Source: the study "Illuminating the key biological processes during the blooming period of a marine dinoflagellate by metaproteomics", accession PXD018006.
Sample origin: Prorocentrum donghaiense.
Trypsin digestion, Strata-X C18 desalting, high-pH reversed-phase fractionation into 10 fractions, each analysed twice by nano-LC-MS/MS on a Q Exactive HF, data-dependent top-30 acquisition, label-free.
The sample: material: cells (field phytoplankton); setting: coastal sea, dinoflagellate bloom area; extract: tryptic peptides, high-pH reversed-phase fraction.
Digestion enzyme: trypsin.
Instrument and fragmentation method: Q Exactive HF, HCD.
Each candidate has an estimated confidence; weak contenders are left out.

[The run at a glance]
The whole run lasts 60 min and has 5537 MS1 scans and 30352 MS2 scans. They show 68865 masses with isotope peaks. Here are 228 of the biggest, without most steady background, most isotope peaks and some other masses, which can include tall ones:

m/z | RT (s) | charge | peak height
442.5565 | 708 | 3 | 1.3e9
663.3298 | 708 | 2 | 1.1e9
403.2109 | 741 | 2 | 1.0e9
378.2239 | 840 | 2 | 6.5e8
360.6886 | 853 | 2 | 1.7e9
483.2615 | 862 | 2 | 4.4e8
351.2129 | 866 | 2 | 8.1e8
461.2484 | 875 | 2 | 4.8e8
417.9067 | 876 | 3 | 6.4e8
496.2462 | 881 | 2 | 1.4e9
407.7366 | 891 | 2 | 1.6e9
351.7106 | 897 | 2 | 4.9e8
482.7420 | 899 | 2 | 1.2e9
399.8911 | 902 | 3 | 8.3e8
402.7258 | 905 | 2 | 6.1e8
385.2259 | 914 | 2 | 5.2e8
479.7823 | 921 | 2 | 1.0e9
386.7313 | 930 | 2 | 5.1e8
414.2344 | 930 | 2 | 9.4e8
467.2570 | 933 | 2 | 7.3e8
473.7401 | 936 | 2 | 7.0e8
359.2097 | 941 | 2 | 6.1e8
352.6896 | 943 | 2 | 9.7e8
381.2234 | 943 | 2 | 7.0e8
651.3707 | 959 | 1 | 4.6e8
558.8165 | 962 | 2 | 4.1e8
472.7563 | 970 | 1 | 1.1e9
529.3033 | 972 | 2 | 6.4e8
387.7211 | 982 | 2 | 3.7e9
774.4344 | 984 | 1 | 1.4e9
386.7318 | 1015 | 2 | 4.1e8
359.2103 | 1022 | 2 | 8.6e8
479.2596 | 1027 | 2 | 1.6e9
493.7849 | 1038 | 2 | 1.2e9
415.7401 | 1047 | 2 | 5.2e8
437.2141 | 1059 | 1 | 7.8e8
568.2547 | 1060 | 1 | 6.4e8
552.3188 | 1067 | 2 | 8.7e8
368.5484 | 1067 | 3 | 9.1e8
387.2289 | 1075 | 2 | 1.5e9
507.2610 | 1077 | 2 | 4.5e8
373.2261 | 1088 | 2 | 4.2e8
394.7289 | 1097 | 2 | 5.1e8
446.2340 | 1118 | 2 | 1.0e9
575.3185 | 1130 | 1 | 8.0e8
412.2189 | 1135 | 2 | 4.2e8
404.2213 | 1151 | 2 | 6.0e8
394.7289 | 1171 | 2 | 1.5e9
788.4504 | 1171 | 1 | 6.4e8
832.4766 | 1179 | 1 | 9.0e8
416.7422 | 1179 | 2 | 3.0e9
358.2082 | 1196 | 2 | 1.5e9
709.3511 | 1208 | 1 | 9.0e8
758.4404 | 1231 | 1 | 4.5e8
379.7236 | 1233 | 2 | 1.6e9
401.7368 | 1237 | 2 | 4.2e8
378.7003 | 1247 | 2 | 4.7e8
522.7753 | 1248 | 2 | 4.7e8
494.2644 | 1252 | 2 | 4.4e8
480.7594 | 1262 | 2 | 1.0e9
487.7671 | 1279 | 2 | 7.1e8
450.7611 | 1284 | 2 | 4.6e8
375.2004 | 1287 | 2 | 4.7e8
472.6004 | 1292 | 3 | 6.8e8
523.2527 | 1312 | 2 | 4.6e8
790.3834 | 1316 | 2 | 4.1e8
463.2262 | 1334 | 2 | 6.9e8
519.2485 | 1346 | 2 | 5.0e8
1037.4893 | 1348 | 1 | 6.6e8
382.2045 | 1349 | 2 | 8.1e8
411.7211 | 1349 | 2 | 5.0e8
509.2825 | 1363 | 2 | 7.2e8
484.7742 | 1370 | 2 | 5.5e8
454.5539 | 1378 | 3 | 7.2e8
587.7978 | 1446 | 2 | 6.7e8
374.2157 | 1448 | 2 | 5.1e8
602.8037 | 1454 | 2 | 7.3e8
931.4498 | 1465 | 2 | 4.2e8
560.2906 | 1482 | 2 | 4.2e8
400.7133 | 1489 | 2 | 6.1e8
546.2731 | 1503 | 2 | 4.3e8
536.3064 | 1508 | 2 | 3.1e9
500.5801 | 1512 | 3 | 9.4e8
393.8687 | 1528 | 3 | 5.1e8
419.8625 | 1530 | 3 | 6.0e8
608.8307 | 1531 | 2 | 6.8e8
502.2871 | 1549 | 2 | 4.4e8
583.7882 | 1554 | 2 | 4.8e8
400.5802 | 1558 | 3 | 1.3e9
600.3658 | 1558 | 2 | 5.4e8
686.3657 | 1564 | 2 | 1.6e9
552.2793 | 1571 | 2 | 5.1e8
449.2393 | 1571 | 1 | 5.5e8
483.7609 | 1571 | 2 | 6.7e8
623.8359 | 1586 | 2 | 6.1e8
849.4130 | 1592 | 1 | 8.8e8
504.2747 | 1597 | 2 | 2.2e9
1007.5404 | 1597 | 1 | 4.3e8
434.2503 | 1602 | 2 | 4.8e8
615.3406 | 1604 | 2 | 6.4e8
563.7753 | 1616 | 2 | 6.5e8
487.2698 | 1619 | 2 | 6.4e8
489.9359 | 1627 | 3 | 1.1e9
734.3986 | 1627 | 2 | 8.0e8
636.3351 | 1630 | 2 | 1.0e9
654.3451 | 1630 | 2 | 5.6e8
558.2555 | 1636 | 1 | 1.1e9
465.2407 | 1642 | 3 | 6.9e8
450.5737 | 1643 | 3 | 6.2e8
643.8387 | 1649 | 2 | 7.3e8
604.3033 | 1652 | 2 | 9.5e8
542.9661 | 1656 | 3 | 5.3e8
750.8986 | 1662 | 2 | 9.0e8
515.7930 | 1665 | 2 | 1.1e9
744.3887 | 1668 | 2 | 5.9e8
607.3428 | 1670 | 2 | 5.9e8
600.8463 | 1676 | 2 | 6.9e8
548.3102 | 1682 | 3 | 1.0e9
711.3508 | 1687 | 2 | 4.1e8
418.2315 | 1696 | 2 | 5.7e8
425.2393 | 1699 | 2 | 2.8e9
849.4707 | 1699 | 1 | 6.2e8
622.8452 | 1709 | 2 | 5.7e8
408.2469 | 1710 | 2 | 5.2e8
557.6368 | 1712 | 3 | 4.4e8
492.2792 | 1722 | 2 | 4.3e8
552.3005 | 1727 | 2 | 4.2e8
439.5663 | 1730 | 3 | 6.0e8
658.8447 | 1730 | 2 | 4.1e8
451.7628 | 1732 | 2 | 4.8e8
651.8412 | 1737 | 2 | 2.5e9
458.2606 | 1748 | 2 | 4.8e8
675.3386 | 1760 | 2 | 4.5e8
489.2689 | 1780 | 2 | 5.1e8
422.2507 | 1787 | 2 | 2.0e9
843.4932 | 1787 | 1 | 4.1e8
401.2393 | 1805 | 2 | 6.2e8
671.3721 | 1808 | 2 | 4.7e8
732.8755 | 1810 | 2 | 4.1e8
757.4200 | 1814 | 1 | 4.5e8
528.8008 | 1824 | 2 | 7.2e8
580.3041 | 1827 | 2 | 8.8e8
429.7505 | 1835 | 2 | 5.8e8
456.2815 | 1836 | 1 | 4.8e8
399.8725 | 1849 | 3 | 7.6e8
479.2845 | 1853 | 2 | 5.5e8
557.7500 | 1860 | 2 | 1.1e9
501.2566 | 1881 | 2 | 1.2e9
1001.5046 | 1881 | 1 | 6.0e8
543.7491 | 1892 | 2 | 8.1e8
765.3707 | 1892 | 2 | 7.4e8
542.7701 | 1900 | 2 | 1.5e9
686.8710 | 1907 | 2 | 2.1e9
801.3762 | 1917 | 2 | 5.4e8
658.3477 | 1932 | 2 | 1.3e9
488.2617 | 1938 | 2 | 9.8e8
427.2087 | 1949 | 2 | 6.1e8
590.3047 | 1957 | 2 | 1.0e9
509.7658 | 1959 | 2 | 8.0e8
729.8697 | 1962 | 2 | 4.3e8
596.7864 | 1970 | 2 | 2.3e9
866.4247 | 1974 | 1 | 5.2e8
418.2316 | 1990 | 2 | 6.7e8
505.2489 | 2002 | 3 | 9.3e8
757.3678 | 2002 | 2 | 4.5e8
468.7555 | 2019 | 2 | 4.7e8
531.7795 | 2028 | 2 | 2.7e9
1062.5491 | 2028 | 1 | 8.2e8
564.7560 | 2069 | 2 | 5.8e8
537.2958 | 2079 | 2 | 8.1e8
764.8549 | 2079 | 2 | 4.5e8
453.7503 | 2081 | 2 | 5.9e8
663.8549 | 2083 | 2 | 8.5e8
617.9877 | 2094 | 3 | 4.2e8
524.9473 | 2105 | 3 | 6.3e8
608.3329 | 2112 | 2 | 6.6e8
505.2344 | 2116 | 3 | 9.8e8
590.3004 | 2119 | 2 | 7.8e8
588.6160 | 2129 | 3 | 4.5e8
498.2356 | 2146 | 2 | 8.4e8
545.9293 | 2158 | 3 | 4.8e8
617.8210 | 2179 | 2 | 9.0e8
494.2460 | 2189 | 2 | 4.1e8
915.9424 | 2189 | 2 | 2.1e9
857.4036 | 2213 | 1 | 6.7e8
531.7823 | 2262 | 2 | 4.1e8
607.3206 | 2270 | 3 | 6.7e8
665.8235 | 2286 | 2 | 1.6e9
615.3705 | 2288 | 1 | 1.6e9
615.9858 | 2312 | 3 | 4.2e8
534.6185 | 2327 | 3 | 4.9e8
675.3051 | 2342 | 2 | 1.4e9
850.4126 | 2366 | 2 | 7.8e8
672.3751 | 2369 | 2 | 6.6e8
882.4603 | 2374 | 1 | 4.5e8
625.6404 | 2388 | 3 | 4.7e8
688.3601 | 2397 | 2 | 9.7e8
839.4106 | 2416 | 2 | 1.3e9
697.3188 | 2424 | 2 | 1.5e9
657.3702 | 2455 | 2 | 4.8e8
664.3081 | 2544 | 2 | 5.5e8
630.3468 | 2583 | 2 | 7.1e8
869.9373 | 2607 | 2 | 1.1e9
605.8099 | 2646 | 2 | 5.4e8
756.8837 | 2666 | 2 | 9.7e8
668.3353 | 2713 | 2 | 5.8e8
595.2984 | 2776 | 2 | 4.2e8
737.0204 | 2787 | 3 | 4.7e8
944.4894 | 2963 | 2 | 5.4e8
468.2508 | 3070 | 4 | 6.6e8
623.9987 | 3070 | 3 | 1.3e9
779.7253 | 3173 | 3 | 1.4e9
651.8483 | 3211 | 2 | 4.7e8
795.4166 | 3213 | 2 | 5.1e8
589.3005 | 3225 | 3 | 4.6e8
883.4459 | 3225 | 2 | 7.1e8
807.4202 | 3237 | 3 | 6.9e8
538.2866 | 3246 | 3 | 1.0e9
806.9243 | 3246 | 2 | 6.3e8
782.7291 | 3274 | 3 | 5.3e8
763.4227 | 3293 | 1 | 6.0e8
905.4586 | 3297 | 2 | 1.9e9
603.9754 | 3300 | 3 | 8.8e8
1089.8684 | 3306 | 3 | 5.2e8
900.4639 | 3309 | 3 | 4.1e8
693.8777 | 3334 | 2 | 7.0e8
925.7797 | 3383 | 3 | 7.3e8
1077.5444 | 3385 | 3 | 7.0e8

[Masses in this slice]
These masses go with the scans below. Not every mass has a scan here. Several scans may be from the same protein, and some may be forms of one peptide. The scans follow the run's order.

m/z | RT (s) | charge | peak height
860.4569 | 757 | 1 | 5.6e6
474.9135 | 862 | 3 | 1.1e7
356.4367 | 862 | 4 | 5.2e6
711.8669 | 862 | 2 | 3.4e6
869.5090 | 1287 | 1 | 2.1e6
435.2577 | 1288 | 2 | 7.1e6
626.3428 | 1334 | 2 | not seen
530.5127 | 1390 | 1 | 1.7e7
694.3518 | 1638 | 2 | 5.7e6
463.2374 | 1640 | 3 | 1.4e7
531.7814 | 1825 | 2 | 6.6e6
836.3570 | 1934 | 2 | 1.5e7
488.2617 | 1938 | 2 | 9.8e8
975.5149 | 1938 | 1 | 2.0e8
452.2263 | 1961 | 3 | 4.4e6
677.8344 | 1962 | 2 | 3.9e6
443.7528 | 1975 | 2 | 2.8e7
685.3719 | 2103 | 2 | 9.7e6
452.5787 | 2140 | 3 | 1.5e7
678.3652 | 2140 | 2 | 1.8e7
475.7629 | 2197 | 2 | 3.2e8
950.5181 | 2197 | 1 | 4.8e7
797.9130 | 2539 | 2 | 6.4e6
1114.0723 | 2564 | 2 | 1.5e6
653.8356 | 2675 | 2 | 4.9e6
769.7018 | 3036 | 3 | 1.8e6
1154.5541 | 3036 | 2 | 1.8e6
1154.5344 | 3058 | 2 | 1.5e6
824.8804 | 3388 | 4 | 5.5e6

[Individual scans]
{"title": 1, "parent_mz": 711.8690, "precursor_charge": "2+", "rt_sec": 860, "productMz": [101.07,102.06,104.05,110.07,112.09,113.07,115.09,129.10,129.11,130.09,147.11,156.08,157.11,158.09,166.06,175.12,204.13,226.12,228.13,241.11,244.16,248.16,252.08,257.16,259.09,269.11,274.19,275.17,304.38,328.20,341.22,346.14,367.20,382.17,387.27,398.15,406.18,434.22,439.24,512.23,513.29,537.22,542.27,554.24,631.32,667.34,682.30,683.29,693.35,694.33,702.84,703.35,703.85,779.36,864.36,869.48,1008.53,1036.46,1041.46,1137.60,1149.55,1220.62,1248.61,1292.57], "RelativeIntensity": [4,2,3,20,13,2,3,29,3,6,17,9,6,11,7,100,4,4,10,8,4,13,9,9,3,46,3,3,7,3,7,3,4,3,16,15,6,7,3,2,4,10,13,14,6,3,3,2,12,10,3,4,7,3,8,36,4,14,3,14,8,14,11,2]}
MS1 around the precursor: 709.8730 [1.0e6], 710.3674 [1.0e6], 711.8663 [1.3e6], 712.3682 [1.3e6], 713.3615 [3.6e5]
Ranking:
#1 MHERPQQELVR | 99%
Annotated peaks:
y1	175.12
b2	269.11
y7	869.48
H immonium	110.07
y3	387.27
b3	398.15
y9-NH3	1137.60
a10	1220.62
b8	1036.46
b4	554.24
R-NH3 immonium	112.09
b10	1248.61
y1-NH3	158.09
b4-NH3	537.22
y2-NH3	257.16
b9	1149.55
a2	241.11
y1-H2O	157.11
precursor-NH3^2+	703.35
Q immonium	101.07
PQ internal	226.12
y8^2+	513.29
R immonium	129.11
M immonium	104.05
y2	274.19
b6	779.36
E immonium	102.06

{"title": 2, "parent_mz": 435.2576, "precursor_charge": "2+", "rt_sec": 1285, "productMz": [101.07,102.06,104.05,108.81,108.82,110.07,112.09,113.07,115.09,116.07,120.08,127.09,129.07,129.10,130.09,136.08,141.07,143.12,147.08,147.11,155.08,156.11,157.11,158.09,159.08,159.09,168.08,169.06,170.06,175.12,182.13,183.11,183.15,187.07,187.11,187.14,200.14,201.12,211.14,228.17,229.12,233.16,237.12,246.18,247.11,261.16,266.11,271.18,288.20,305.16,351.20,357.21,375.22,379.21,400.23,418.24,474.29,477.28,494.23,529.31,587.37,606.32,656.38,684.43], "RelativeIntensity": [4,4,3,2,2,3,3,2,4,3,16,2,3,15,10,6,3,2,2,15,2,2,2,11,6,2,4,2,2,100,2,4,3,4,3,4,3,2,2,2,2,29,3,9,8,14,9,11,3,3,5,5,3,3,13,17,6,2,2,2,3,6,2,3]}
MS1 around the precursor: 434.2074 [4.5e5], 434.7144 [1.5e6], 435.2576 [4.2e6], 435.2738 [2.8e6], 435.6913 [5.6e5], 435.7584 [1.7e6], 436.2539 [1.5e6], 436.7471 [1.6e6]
Ranking:
#1 QGPLVEVK | 98%
Annotated peaks:
y1	147.11
y1-H2O	129.10
a2	158.09
y1-NH3	130.09
y2	246.18
b3-NH3	266.11
b6-H2O	606.32
y4	474.29
y3-H2O	357.21
E immonium	102.06
b2-H2O	168.08
a1	101.07
y3	375.22
y6	684.43
y5	587.37
b5-H2O	477.28
b2-NH3	169.06
y2-H2O	228.17

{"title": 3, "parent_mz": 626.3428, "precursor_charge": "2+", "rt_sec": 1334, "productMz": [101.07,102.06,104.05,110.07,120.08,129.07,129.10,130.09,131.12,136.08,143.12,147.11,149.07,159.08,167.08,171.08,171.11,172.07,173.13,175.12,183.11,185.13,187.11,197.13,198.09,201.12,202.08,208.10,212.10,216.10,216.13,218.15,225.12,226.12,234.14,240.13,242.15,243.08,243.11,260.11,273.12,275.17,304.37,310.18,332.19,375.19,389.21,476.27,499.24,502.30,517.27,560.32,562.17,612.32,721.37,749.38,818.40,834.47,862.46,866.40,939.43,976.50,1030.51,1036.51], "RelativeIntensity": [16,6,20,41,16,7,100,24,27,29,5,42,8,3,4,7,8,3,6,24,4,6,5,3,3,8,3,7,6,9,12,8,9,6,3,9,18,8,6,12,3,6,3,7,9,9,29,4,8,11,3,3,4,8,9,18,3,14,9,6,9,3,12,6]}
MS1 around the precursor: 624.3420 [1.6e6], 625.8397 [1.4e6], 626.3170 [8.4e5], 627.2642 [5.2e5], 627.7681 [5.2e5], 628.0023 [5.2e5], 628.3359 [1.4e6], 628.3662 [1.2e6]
Ranking: unknown

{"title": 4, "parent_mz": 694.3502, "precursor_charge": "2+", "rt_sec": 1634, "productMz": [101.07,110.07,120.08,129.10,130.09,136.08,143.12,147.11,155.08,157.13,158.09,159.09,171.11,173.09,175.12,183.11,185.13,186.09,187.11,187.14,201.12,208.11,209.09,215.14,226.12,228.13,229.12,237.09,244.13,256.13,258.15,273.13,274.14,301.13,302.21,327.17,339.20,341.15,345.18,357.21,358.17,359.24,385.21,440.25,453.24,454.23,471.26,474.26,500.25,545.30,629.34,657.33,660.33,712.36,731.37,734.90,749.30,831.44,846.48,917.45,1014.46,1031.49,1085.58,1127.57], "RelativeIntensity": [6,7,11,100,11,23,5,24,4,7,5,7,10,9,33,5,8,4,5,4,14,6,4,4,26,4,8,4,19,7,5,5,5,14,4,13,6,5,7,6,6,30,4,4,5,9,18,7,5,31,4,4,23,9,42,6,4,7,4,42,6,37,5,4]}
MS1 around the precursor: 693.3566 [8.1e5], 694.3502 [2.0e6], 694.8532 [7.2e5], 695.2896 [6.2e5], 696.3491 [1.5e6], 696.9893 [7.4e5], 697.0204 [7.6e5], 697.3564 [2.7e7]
Ranking:
#1 LDKNWADADAIR | 99%
Annotated peaks:
y7	731.37
y8	917.45
y9	1031.49
y1	175.12
y5	545.30
y3	359.24
y6	660.33
DK internal	244.13
b4	471.26
NW internal	301.13
a2	201.12
b4-NH3	454.23
b2	229.12
AI internal	185.13
AI-CO internal	157.13
W immonium	159.09
y4	474.26
b3-H2O	339.20
y9-NH3	1014.46
b3	357.21
NW-CO internal	273.13
y1-NH3	158.09
b4-H2O	453.24
b5	657.33
a5	629.34

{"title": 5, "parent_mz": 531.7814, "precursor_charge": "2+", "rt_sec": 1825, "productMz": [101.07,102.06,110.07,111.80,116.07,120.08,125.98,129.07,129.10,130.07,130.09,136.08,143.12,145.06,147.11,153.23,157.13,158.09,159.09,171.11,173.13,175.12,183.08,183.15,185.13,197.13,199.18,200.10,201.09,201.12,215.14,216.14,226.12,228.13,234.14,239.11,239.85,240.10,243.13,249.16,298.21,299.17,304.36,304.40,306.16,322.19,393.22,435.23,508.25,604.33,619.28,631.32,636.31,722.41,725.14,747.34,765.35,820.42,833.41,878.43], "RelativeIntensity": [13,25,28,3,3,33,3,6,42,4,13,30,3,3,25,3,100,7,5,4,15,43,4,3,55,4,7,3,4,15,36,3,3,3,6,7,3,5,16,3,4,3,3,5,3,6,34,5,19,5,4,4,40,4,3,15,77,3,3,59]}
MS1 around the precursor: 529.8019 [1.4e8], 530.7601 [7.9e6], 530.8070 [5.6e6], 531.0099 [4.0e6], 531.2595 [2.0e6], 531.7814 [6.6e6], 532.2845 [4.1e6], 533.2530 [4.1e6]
Ranking:
#1 ALIEQDAFR | 99%
Annotated peaks:
a2	157.13
y6	765.35
y7	878.43
b2	185.13
y1	175.12
y5	636.31
IE-CO internal	215.14
y3	393.22
F immonium	120.08
E immonium	102.06
y4	508.25
IE internal	243.13
y6-H2O	747.34
Q immonium	101.07
y1-NH3	158.09
y2	322.19
b3	298.21
y5-NH3	619.28

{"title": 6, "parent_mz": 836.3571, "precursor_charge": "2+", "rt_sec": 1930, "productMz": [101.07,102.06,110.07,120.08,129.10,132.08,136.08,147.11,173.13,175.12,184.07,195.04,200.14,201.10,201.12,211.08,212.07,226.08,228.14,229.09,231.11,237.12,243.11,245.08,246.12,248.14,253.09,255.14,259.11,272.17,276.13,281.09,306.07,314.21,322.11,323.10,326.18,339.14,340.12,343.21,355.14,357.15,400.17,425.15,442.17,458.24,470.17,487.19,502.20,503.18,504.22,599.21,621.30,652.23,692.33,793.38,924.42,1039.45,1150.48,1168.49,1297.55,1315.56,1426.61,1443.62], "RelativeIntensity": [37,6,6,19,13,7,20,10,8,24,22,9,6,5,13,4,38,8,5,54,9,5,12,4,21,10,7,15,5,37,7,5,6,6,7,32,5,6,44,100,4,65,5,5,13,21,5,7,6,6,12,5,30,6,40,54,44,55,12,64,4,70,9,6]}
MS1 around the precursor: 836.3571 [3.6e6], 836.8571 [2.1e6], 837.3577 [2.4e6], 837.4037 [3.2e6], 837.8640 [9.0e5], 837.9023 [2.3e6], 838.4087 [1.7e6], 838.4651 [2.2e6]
Ranking:
#1 NNQFEDMTAYDAPR | 99%
Annotated peaks:
y3	343.21
y11	1315.56
b3	357.15
y10	1168.49
y9	1039.45
b2	229.09
y7	793.38
y8	924.42
b3-NH3	340.12
y6	692.33
b2-NH3	212.07
Q immonium	101.07
y2	272.17
y5	621.30
y1	175.12
y4	458.24
Y immonium	136.08
F immonium	120.08
y2-NH3	255.14
NQ internal	243.11
b4	504.22
y10-H2O	1150.48
QF-CO internal	248.14
QF internal	276.13
b4-NH3	487.19
b3-H2O	339.14
y12	1443.62
E immonium	102.06
a2	201.10
y3-NH3	326.18
y11-H2O	1297.55
b2-H2O	211.08
ED internal	245.08

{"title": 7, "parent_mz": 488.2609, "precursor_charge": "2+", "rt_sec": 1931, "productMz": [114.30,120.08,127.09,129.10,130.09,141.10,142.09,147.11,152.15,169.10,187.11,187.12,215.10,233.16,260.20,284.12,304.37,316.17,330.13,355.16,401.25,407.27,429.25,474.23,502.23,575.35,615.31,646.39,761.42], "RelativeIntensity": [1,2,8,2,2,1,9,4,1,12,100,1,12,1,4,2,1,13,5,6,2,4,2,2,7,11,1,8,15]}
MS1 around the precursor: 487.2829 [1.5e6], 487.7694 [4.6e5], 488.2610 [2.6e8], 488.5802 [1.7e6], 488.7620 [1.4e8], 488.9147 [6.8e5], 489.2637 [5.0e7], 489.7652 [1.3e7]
Ranking:
#1 DVDAPAFIK | 95%
Annotated peaks:
a2	187.11
y7	761.42
PAF internal	316.17
b2	215.10
AP internal	169.10
y5	575.35
y6	646.39
DAPA internal	355.16
b3	330.13
y3	407.27
y1	147.11
y2	260.20
PAFI internal	429.25
F immonium	120.08
DAP internal	284.12
y1-H2O	129.10
y1-NH3	130.09
AP-CO internal	141.10

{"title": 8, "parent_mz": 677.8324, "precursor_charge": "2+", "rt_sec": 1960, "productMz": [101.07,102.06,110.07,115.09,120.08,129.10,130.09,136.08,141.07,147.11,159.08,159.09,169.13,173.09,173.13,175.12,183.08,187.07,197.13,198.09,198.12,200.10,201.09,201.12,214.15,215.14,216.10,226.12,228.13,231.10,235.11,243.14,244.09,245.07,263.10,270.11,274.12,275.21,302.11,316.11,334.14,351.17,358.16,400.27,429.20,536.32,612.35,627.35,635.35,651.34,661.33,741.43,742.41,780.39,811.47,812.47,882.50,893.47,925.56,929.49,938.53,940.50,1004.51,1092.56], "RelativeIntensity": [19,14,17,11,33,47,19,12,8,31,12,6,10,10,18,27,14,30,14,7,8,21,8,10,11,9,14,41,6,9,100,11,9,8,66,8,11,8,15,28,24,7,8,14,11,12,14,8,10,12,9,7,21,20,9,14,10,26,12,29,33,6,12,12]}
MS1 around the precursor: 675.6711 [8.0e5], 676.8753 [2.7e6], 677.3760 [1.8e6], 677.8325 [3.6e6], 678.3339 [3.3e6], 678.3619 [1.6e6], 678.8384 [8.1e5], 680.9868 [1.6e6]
Ranking:
#1 DFAQLEDFNKK | 98%
Annotated peaks:
a2	235.11
b2	263.10
y1-H2O	129.10
F immonium	120.08
y1	147.11
y7	893.47
b3	334.14
y6	780.39
Q immonium	101.07
y1-NH3	130.09
E immonium	102.06
y8-NH3	1004.51
y9	1092.56
y5	651.34
y4	536.32
LED internal	358.16
y2	275.21

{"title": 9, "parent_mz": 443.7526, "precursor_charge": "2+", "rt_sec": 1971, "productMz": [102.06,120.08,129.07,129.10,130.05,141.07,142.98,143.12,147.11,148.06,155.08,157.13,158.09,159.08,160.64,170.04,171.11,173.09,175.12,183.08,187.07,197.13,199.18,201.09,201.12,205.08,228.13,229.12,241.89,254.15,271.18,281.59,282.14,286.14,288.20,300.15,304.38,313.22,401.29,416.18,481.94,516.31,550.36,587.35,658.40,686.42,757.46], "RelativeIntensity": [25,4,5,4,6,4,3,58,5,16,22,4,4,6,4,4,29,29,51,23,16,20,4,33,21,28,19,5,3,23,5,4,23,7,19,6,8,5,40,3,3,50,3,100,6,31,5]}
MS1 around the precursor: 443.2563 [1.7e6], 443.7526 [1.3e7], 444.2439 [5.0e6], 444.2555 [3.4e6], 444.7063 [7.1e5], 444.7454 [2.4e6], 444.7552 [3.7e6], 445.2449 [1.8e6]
Ranking:
#1 EAVADLIR | 99%
Annotated peaks:
y5	587.35
AV-CO internal	143.12
y1	175.12
y4	516.31
y3	401.29
b2	201.09
y6	686.42
AV internal	171.11
a2	173.09
a1	102.06
b3-H2O	282.14
b2-H2O	183.08
DL-CO internal	201.12
y2	288.20
AD internal	187.07
VAD internal	286.14
AD-CO internal	159.08
b3	300.15
y2-NH3	271.18
y7	757.46
DL internal	229.12
y1-NH3	158.09

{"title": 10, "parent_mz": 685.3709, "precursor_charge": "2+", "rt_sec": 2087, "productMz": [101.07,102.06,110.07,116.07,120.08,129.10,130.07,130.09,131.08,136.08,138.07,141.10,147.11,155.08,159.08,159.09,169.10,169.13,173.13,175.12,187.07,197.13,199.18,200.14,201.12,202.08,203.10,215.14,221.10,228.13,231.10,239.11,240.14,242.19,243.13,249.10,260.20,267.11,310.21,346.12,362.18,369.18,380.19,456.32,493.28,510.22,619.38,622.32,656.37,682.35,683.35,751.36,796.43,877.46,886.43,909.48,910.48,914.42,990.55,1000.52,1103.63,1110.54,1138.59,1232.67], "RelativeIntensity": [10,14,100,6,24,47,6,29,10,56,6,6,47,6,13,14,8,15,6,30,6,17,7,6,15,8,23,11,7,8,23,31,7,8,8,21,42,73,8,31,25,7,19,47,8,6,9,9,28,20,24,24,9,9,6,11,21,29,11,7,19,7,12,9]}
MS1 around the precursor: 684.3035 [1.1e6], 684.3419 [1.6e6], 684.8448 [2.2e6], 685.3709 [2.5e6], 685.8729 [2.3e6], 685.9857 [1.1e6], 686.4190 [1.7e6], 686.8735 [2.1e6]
Ranking: not identified

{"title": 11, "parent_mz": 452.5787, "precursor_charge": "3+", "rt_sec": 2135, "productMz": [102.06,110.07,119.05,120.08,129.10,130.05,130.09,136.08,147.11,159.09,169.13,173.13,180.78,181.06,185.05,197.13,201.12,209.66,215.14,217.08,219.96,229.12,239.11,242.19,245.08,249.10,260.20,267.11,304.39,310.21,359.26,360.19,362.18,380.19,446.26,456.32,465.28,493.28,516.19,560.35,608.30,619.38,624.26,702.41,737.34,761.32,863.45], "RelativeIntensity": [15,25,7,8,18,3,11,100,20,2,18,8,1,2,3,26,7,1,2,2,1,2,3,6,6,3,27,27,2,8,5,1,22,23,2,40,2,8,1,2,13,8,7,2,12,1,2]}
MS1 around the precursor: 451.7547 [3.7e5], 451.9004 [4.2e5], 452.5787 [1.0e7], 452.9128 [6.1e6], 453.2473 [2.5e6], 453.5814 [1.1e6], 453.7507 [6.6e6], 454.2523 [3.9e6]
Ranking:
#1 HELLDEYPVLK | 99%
Annotated peaks:
Y immonium	136.08
y4	456.32
y2	260.20
b2	267.11
PV internal	197.13
H immonium	110.07
b3	380.19
b3-H2O	362.18
y1	147.11
y1-H2O	129.10
PV-CO internal	169.13
E immonium	102.06
b5	608.30
b6	737.34
y1-NH3	130.09
y5	619.38
PVL internal	310.21
b4	493.28
LD-CO internal	201.12
y2-H2O	242.19
DE internal	245.08
y3	359.26
b2-H2O	249.10
a2	239.11
LD internal	229.12
a4	465.28
y7	863.45
DE-CO internal	217.08
YPV internal	360.19

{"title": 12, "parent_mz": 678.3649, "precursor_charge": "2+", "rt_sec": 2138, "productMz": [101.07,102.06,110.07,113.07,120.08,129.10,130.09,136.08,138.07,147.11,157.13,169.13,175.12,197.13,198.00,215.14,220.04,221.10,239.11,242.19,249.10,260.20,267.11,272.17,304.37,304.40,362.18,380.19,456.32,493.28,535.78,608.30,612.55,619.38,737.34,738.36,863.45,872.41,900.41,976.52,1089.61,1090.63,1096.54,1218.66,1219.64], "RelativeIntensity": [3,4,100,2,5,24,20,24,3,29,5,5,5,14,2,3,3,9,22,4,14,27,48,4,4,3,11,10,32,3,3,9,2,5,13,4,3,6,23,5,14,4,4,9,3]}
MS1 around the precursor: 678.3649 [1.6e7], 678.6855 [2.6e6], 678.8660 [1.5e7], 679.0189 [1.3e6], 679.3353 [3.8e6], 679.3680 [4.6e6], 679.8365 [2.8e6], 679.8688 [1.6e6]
Same neutral mass as scan 11, in a different charge state and at about the same time. Recurring here: that scan's b4, b5, b6, y1, y2, y4, y5 and y7.
Ranking:
#1 HELLDEYPVLK | 99%
Annotated peaks:
H immonium	110.07
b2	267.11
y4	456.32
y1	147.11
y2	260.20
y1-H2O	129.10
Y immonium	136.08
b7	900.41
a2	239.11
y1-NH3	130.09
y9	1089.61
PV internal	197.13
b2-H2O	249.10
b6	737.34
b3-H2O	362.18
b3	380.19
b5	608.30
y10	1218.66
a7	872.41
y5	619.38
PV-CO internal	169.13
y8	976.52
y2-H2O	242.19
E immonium	102.06
y7	863.45
b4	493.28

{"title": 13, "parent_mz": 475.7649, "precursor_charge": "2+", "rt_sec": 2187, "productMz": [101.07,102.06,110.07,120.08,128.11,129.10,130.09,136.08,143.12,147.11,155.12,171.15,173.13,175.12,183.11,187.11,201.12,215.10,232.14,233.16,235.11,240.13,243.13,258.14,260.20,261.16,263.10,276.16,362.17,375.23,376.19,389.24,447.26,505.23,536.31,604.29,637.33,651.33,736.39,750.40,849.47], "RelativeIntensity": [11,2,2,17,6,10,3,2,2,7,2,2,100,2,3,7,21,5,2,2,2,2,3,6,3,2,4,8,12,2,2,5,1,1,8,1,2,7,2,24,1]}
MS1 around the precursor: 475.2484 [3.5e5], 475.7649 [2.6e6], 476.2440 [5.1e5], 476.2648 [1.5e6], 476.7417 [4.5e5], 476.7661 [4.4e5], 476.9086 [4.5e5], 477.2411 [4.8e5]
Ranking:
#1 TVVDFLEK | 99%
Annotated peaks:
a2	173.13
y6	750.40
b2	201.12
F immonium	120.08
VDF internal	362.17
y1-H2O	129.10
y4	536.31
y2	276.16
y1	147.11
VD-CO internal	187.11
y5	651.33
y2-H2O	258.14
y3	389.24
VD internal	215.10
DF internal	263.10
b2-H2O	183.11
y1-NH3	130.09
LE internal	243.13
FL internal	261.16
DFL internal	376.19
FL-CO internal	233.16
E immonium	102.06
DF-CO internal	235.11
DFLE internal	505.23
y7	849.47

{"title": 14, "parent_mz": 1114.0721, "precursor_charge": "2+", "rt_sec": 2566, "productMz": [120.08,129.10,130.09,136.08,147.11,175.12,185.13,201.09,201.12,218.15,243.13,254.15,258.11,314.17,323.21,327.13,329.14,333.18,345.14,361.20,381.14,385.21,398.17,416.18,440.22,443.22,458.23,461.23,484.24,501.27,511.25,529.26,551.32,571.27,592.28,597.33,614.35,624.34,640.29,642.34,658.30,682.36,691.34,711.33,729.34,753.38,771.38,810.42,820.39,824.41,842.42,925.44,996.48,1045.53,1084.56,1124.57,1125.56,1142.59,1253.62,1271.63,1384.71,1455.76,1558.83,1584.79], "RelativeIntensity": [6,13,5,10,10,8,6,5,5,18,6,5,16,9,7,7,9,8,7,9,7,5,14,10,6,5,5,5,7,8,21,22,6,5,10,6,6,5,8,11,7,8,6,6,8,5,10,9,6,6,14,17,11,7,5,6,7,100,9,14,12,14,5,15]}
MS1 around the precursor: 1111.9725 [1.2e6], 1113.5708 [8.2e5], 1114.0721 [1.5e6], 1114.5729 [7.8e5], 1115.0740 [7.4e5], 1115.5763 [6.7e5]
Ranking:
#1 LSAGEAIEALEPPKEVMQDAK with an M+1 precursor | 99%
Annotated peaks:
y10	1142.59
b6	529.26
b6-H2O	511.25
y2	218.15
AGE internal	258.11
y14	1584.79
b9	842.42
y11	1271.63
y13	1455.76
y1-H2O	129.10
y12	1384.71
b19-NH3^2+	996.48
b7	642.34
y1	147.11
y5	592.28
b8	771.38
EAI internal	314.17
AGEA internal	329.14
y11-H2O	1253.62
a6	501.27
PPKEVM internal	682.36
y3	333.18
y9	1045.53
SAGE internal	345.14
PPK internal	323.21
y10-NH3	1125.56
b5-H2O	440.22
PPKEV internal	551.32
y7	820.39
AI internal	185.13
y6	691.34
b9-H2O	824.41
IE internal	243.13
a7	614.35
y10-H2O	1124.57
y1-NH3	130.09
b3-H2O	254.15
EA internal	201.09
b11	1084.56
b2	201.12
y4	461.23
b8-H2O	753.38
b7-H2O	624.34
EAIE internal	443.22
AIEA internal	385.21
b5	458.23

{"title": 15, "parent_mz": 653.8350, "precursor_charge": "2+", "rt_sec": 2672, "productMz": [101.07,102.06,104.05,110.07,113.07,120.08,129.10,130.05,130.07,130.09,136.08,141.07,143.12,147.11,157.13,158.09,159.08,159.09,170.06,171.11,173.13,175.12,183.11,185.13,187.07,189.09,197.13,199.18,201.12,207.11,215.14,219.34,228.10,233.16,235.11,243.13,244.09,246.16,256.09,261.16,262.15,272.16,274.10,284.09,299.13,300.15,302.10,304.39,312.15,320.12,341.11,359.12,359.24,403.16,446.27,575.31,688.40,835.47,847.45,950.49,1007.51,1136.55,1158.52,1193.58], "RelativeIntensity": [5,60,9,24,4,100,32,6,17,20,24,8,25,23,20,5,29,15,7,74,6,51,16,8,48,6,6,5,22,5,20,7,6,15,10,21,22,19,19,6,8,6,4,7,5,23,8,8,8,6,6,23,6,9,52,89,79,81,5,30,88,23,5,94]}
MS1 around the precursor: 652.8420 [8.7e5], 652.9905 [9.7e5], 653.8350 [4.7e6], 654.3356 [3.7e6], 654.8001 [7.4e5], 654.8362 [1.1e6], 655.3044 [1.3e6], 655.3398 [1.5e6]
Ranking:
#1 IGEGDFLESIAR | 99%
Annotated peaks:
F immonium	120.08
y11	1193.58
y5	575.31
y9	1007.51
y7	835.47
y6	688.40
b2	171.11
E immonium	102.06
y4	446.27
y1	175.12
GE internal	187.07
y8	950.49
GE-CO internal	159.08
a2	143.12
b3	300.15
GEGD internal	359.12
y10	1136.55
GEG internal	244.09
SI internal	201.12
LE internal	243.13
LE-CO internal	215.14
IA-CO internal	157.13
y2	246.16
SI-H2O internal	183.11
FL-CO internal	233.16
IA internal	185.13
EGD internal	302.10
EGD-H2O internal	284.09
SI-CO internal	173.13
a3	272.16
y3	359.24
FL internal	261.16
GDF internal	320.12
y1-NH3	158.09

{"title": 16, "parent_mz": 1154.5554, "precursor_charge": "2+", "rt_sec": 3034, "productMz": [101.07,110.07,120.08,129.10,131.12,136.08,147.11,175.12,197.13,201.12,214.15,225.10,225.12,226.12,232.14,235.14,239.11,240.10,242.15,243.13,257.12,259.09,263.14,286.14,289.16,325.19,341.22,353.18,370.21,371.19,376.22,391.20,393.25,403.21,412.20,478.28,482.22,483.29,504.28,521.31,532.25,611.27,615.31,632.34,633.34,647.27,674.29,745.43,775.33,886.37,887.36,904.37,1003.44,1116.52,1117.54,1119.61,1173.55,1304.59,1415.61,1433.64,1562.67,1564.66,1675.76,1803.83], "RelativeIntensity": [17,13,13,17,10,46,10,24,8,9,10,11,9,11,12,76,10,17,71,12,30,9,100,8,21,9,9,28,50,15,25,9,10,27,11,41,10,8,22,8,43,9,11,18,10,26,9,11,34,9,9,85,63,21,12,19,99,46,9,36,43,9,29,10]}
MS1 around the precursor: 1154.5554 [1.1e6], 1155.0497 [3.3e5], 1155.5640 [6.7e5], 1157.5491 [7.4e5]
Ranking:
#1 YVLQQLEEMGLVEQDENGGR with an M+1 precursor | 99%
Annotated peaks:
b2	263.14
y11	1173.55
y8	904.37
a2	235.14
LQ internal	242.15
y9	1003.44
LQQ internal	370.21
y12	1304.59
Y immonium	136.08
y5	532.25
y14	1562.67
y13	1433.64
y7	775.33
QQ internal	257.12
y15	1675.76
QLE-H2O internal	353.18
y4	403.21
y6	647.27
b3	376.22
y1	175.12
b4	504.28
y3	289.16
y10	1116.52
b5	632.34
Q immonium	101.07
QLE internal	371.19
y2	232.14
b5-NH3	615.31
b6	745.43
LQ-CO internal	214.15
y16	1803.83
EE internal	259.09
VLQ internal	341.22
y13-H2O	1415.61
y8-NH3	887.36
y8-H2O	886.37
LQQL internal	483.29

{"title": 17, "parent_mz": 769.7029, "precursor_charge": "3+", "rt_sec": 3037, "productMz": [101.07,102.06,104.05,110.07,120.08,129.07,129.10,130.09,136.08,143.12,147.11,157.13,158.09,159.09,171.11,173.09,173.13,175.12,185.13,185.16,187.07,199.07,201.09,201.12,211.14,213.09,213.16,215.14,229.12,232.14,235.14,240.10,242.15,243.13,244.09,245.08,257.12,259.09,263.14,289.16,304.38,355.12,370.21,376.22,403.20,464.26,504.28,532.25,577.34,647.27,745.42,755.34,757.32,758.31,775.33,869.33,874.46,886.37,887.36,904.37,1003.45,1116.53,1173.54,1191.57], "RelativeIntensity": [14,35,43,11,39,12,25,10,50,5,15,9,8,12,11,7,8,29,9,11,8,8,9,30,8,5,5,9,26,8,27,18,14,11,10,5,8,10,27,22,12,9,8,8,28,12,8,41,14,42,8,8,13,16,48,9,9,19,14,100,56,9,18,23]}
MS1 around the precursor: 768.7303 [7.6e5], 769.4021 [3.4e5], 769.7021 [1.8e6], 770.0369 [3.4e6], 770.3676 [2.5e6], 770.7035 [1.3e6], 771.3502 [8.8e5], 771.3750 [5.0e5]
Ranking:
#1 YVLQQLEEMGLVEQDENGGR | 99%
Annotated peaks:
y8	904.37
Y immonium	136.08
y7	775.33
M immonium	104.05
y6	647.27
y5	532.25
E immonium	102.06
VE-CO internal	201.12
y1	175.12
y4	403.20
a2	235.14
b2	263.14
VE internal	229.12
b10	1191.57
y3	289.16
y8-H2O	886.37
y11	1173.54
y7-NH3	758.31
LQ internal	242.15
Q immonium	101.07
y7-H2O	757.32
GL internal	171.11
LE internal	243.13
VL-CO internal	185.16
EE internal	259.09
QD internal	244.09
b7	874.46
LE-CO internal	215.14
y10	1116.53
b6	745.42
QQ internal	257.12
LQQ internal	370.21
y1-NH3	158.09
b3	376.22
b4	504.28
y2	232.14
GL-CO internal	143.12
DE internal	245.08
VL internal	213.16

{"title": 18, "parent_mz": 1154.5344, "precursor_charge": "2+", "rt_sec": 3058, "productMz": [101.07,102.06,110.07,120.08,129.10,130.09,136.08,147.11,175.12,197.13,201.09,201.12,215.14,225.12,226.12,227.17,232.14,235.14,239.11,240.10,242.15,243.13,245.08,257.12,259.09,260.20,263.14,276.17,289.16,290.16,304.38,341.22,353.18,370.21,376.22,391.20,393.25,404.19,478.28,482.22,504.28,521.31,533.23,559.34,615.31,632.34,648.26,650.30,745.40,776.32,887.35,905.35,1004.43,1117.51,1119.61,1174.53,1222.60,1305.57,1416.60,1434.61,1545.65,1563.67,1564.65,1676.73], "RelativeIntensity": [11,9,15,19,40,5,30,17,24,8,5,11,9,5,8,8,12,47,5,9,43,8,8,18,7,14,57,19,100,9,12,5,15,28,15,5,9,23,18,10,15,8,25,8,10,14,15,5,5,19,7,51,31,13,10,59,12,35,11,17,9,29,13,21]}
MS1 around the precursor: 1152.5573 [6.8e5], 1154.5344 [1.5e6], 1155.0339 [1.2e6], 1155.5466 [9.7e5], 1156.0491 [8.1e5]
Compared with scan 17, this peptide measures about 0.97 Da heavier. Recurring here: scan 17's b2, b3, b4, y1, y2 and y3. Moved by the same mass: scan 17's y5 to 533.23, y6 to 648.26, y8 to 905.35, y10 to 1117.51, y11 to 1174.53.
Ranking:
#1 YVLQQLEEMGLVEQDEN(deam)GGR | 99%
Annotated peaks:
y3	289.16
y11	1174.53
b2	263.14
y8	905.35
a2	235.14
LQ internal	242.15
y12	1305.57
y9	1004.43
Y immonium	136.08
y14	1563.67
LQQ internal	370.21
y5	533.23
y1	175.12
y4	404.19
y15	1676.73
y7	776.32
QQ internal	257.12
y13	1434.61
b3	376.22
y6	648.26
b4	504.28
b5	632.34
y10	1117.51
y2	232.14
Q immonium	101.07
y13-H2O	1416.60
b5-NH3	615.31
E immonium	102.06
LE-CO internal	215.14
y14-H2O	1545.65
DE internal	245.08
LE internal	243.13
EE internal	259.09
y8-H2O	887.35
LE-H2O internal	225.12
VLQ internal	341.22

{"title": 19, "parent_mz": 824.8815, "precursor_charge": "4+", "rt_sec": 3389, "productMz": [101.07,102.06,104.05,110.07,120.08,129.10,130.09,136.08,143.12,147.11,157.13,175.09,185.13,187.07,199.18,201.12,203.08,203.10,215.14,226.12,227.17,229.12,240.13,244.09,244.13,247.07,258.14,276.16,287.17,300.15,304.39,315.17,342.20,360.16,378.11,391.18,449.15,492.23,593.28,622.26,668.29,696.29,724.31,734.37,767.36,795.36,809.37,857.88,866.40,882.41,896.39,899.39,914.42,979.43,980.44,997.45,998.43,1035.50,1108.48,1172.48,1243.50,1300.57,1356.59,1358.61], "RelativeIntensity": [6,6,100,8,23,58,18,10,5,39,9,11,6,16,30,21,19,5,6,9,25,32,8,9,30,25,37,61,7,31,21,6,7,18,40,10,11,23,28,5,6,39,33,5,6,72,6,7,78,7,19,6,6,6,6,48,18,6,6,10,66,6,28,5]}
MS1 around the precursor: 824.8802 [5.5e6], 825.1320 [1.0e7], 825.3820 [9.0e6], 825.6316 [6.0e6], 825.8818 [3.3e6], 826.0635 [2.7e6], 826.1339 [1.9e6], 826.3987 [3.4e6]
Ranking:
#1 SEEHGGVVAMMDLLIADLDKEM(ox)ASMTTQ(deam)EK | 80%
#2 another sequence or form | 20%
Annotated peaks:
M immonium	104.05
b9	866.40
b8	795.36
b12	1243.50
y2	276.16
y1-H2O	129.10
b10	997.45
MMD internal	378.11
y1	147.11
b7	696.29
y2-H2O	258.14
DL internal	229.12
IAD internal	300.15
LL-CO internal	199.18
DK internal	244.13
b13	1356.59
LL internal	227.17
MD internal	247.07
DL-CO internal	201.12
AM internal	203.08
y8	896.39
y1-NH3	130.09
MDL internal	360.16
AD internal	187.07
AM-CO internal	175.09
AMMD internal	449.15
y10	1172.48
IA-CO internal	157.13
H immonium	110.07
y15^2+	857.88
DLL internal	342.20
IA internal	185.13
b10-H2O M+1	980.44
E immonium	102.06
a7	668.29
y20^3+	767.36
y10-CH4SO	1108.48
y16^2+	914.42
y11	1300.57
b10-H2O	979.43
y3^2+	203.10
b12^2+	622.26

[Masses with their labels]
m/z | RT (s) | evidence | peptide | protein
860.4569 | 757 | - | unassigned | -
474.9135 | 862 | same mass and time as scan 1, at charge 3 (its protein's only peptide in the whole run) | MHERPQQELVR | Enolpyruvate transferase domain-containing protein (A0ABN9WBS8) (rests on one peptide)
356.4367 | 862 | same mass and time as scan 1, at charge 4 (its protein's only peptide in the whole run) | MHERPQQELVR | Enolpyruvate transferase domain-containing protein (A0ABN9WBS8) (rests on one peptide)
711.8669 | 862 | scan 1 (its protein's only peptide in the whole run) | MHERPQQELVR | Enolpyruvate transferase domain-containing protein (A0ABN9WBS8) (rests on one peptide)
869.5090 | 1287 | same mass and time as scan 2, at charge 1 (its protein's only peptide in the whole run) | QGPLVEVK | Uncharacterized protein (A0ABN9TBY1) (rests on one peptide)
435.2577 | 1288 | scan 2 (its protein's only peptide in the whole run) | QGPLVEVK | Uncharacterized protein (A0ABN9TBY1) (rests on one peptide)
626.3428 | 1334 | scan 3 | unassigned | -
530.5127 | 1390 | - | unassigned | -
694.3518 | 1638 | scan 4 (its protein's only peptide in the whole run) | LDKNWADADAIR | Uncharacterized protein (A0ABN9Q5T5) (rests on one peptide)
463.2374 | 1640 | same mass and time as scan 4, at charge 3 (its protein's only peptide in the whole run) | LDKNWADADAIR | Uncharacterized protein (A0ABN9Q5T5) (rests on one peptide)
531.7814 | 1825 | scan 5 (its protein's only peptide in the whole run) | ALIEQDAFR | EF-hand domain-containing protein (A0ABN9TZY2) (rests on one peptide)
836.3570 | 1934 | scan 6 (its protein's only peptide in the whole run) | NNQFEDMTAYDAPR | Photosystem I reaction center subunit IX (A0ABN9X4G8) (rests on one peptide)
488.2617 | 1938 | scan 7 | DVDAPAFIK | 40S ribosomal protein S19 (A0ABN9QNJ9)
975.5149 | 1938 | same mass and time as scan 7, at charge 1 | DVDAPAFIK | 40S ribosomal protein S19 (A0ABN9QNJ9)
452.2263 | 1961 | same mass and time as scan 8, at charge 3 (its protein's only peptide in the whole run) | DFAQLEDFNKK | dolichyl-diphosphooligosaccharide--protein glycotransferase (A0ABN9XNG5) (rests on one peptide)
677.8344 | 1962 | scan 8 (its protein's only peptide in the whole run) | DFAQLEDFNKK | dolichyl-diphosphooligosaccharide--protein glycotransferase (A0ABN9XNG5) (rests on one peptide)
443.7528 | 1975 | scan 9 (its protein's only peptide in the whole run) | EAVADLIR | Endonuclease/exonuclease/phosphatase domain-containing protein (A0ABN9S7Q5) (rests on one peptide)
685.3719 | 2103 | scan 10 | unassigned | -
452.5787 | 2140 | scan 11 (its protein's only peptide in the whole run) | HELLDEYPVLK | Uncharacterized protein (A0ABN9QET7) (rests on one peptide)
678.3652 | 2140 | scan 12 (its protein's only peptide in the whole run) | HELLDEYPVLK | Uncharacterized protein (A0ABN9QET7) (rests on one peptide)
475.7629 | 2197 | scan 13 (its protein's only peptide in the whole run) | TVVDFLEK | Proteasome subunit alpha type (A0ABN9VVS4) (rests on one peptide)
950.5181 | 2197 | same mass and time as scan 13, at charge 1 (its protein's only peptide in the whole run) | TVVDFLEK | Proteasome subunit alpha type (A0ABN9VVS4) (rests on one peptide)
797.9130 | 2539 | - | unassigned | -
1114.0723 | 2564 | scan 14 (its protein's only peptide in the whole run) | LSAGEAIEALEPPKEVMQDAK with an M+1 precursor | Uncharacterized protein (A0ABN9TBY1) (rests on one peptide)
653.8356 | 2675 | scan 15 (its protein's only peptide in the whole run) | IGEGDFLESIAR | E3 ubiquitin-protein ligase TRIM71 (A0ABN9RBN9) (rests on one peptide)
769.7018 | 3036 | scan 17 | YVLQQLEEMGLVEQDENGGR | 40S ribosomal protein S19 (A0ABN9QNJ9)
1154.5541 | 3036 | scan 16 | YVLQQLEEMGLVEQDENGGR with an M+1 precursor | 40S ribosomal protein S19 (A0ABN9QNJ9)
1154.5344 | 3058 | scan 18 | YVLQQLEEMGLVEQDEN(deam)GGR | 40S ribosomal protein S19 (A0ABN9QNJ9)
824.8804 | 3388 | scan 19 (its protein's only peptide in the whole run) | SEEHGGVVAMMDLLIADLDKEM(ox)ASMTTQ(deam)EK (uncertain) | Uncharacterized protein (A0ABN9WG24), if the peptide is right (rests on one peptide)

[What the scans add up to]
- Scans 2 and 14: 2 peptides of Uncharacterized protein (PCOR1329_LOCUS37455, A0ABN9TBY1, Prorocentrum cordatum). These scans cover residues 1038-1045 and 1546-1566 of its 1668 residues.
- Scans 7, 16, 17 and 18: 2 peptides of 40S ribosomal protein S19 (PCOR1329_LOCUS12747, A0ABN9QNJ9, Prorocentrum cordatum). These scans cover residues 23-31 and 117-136 of its 204 residues.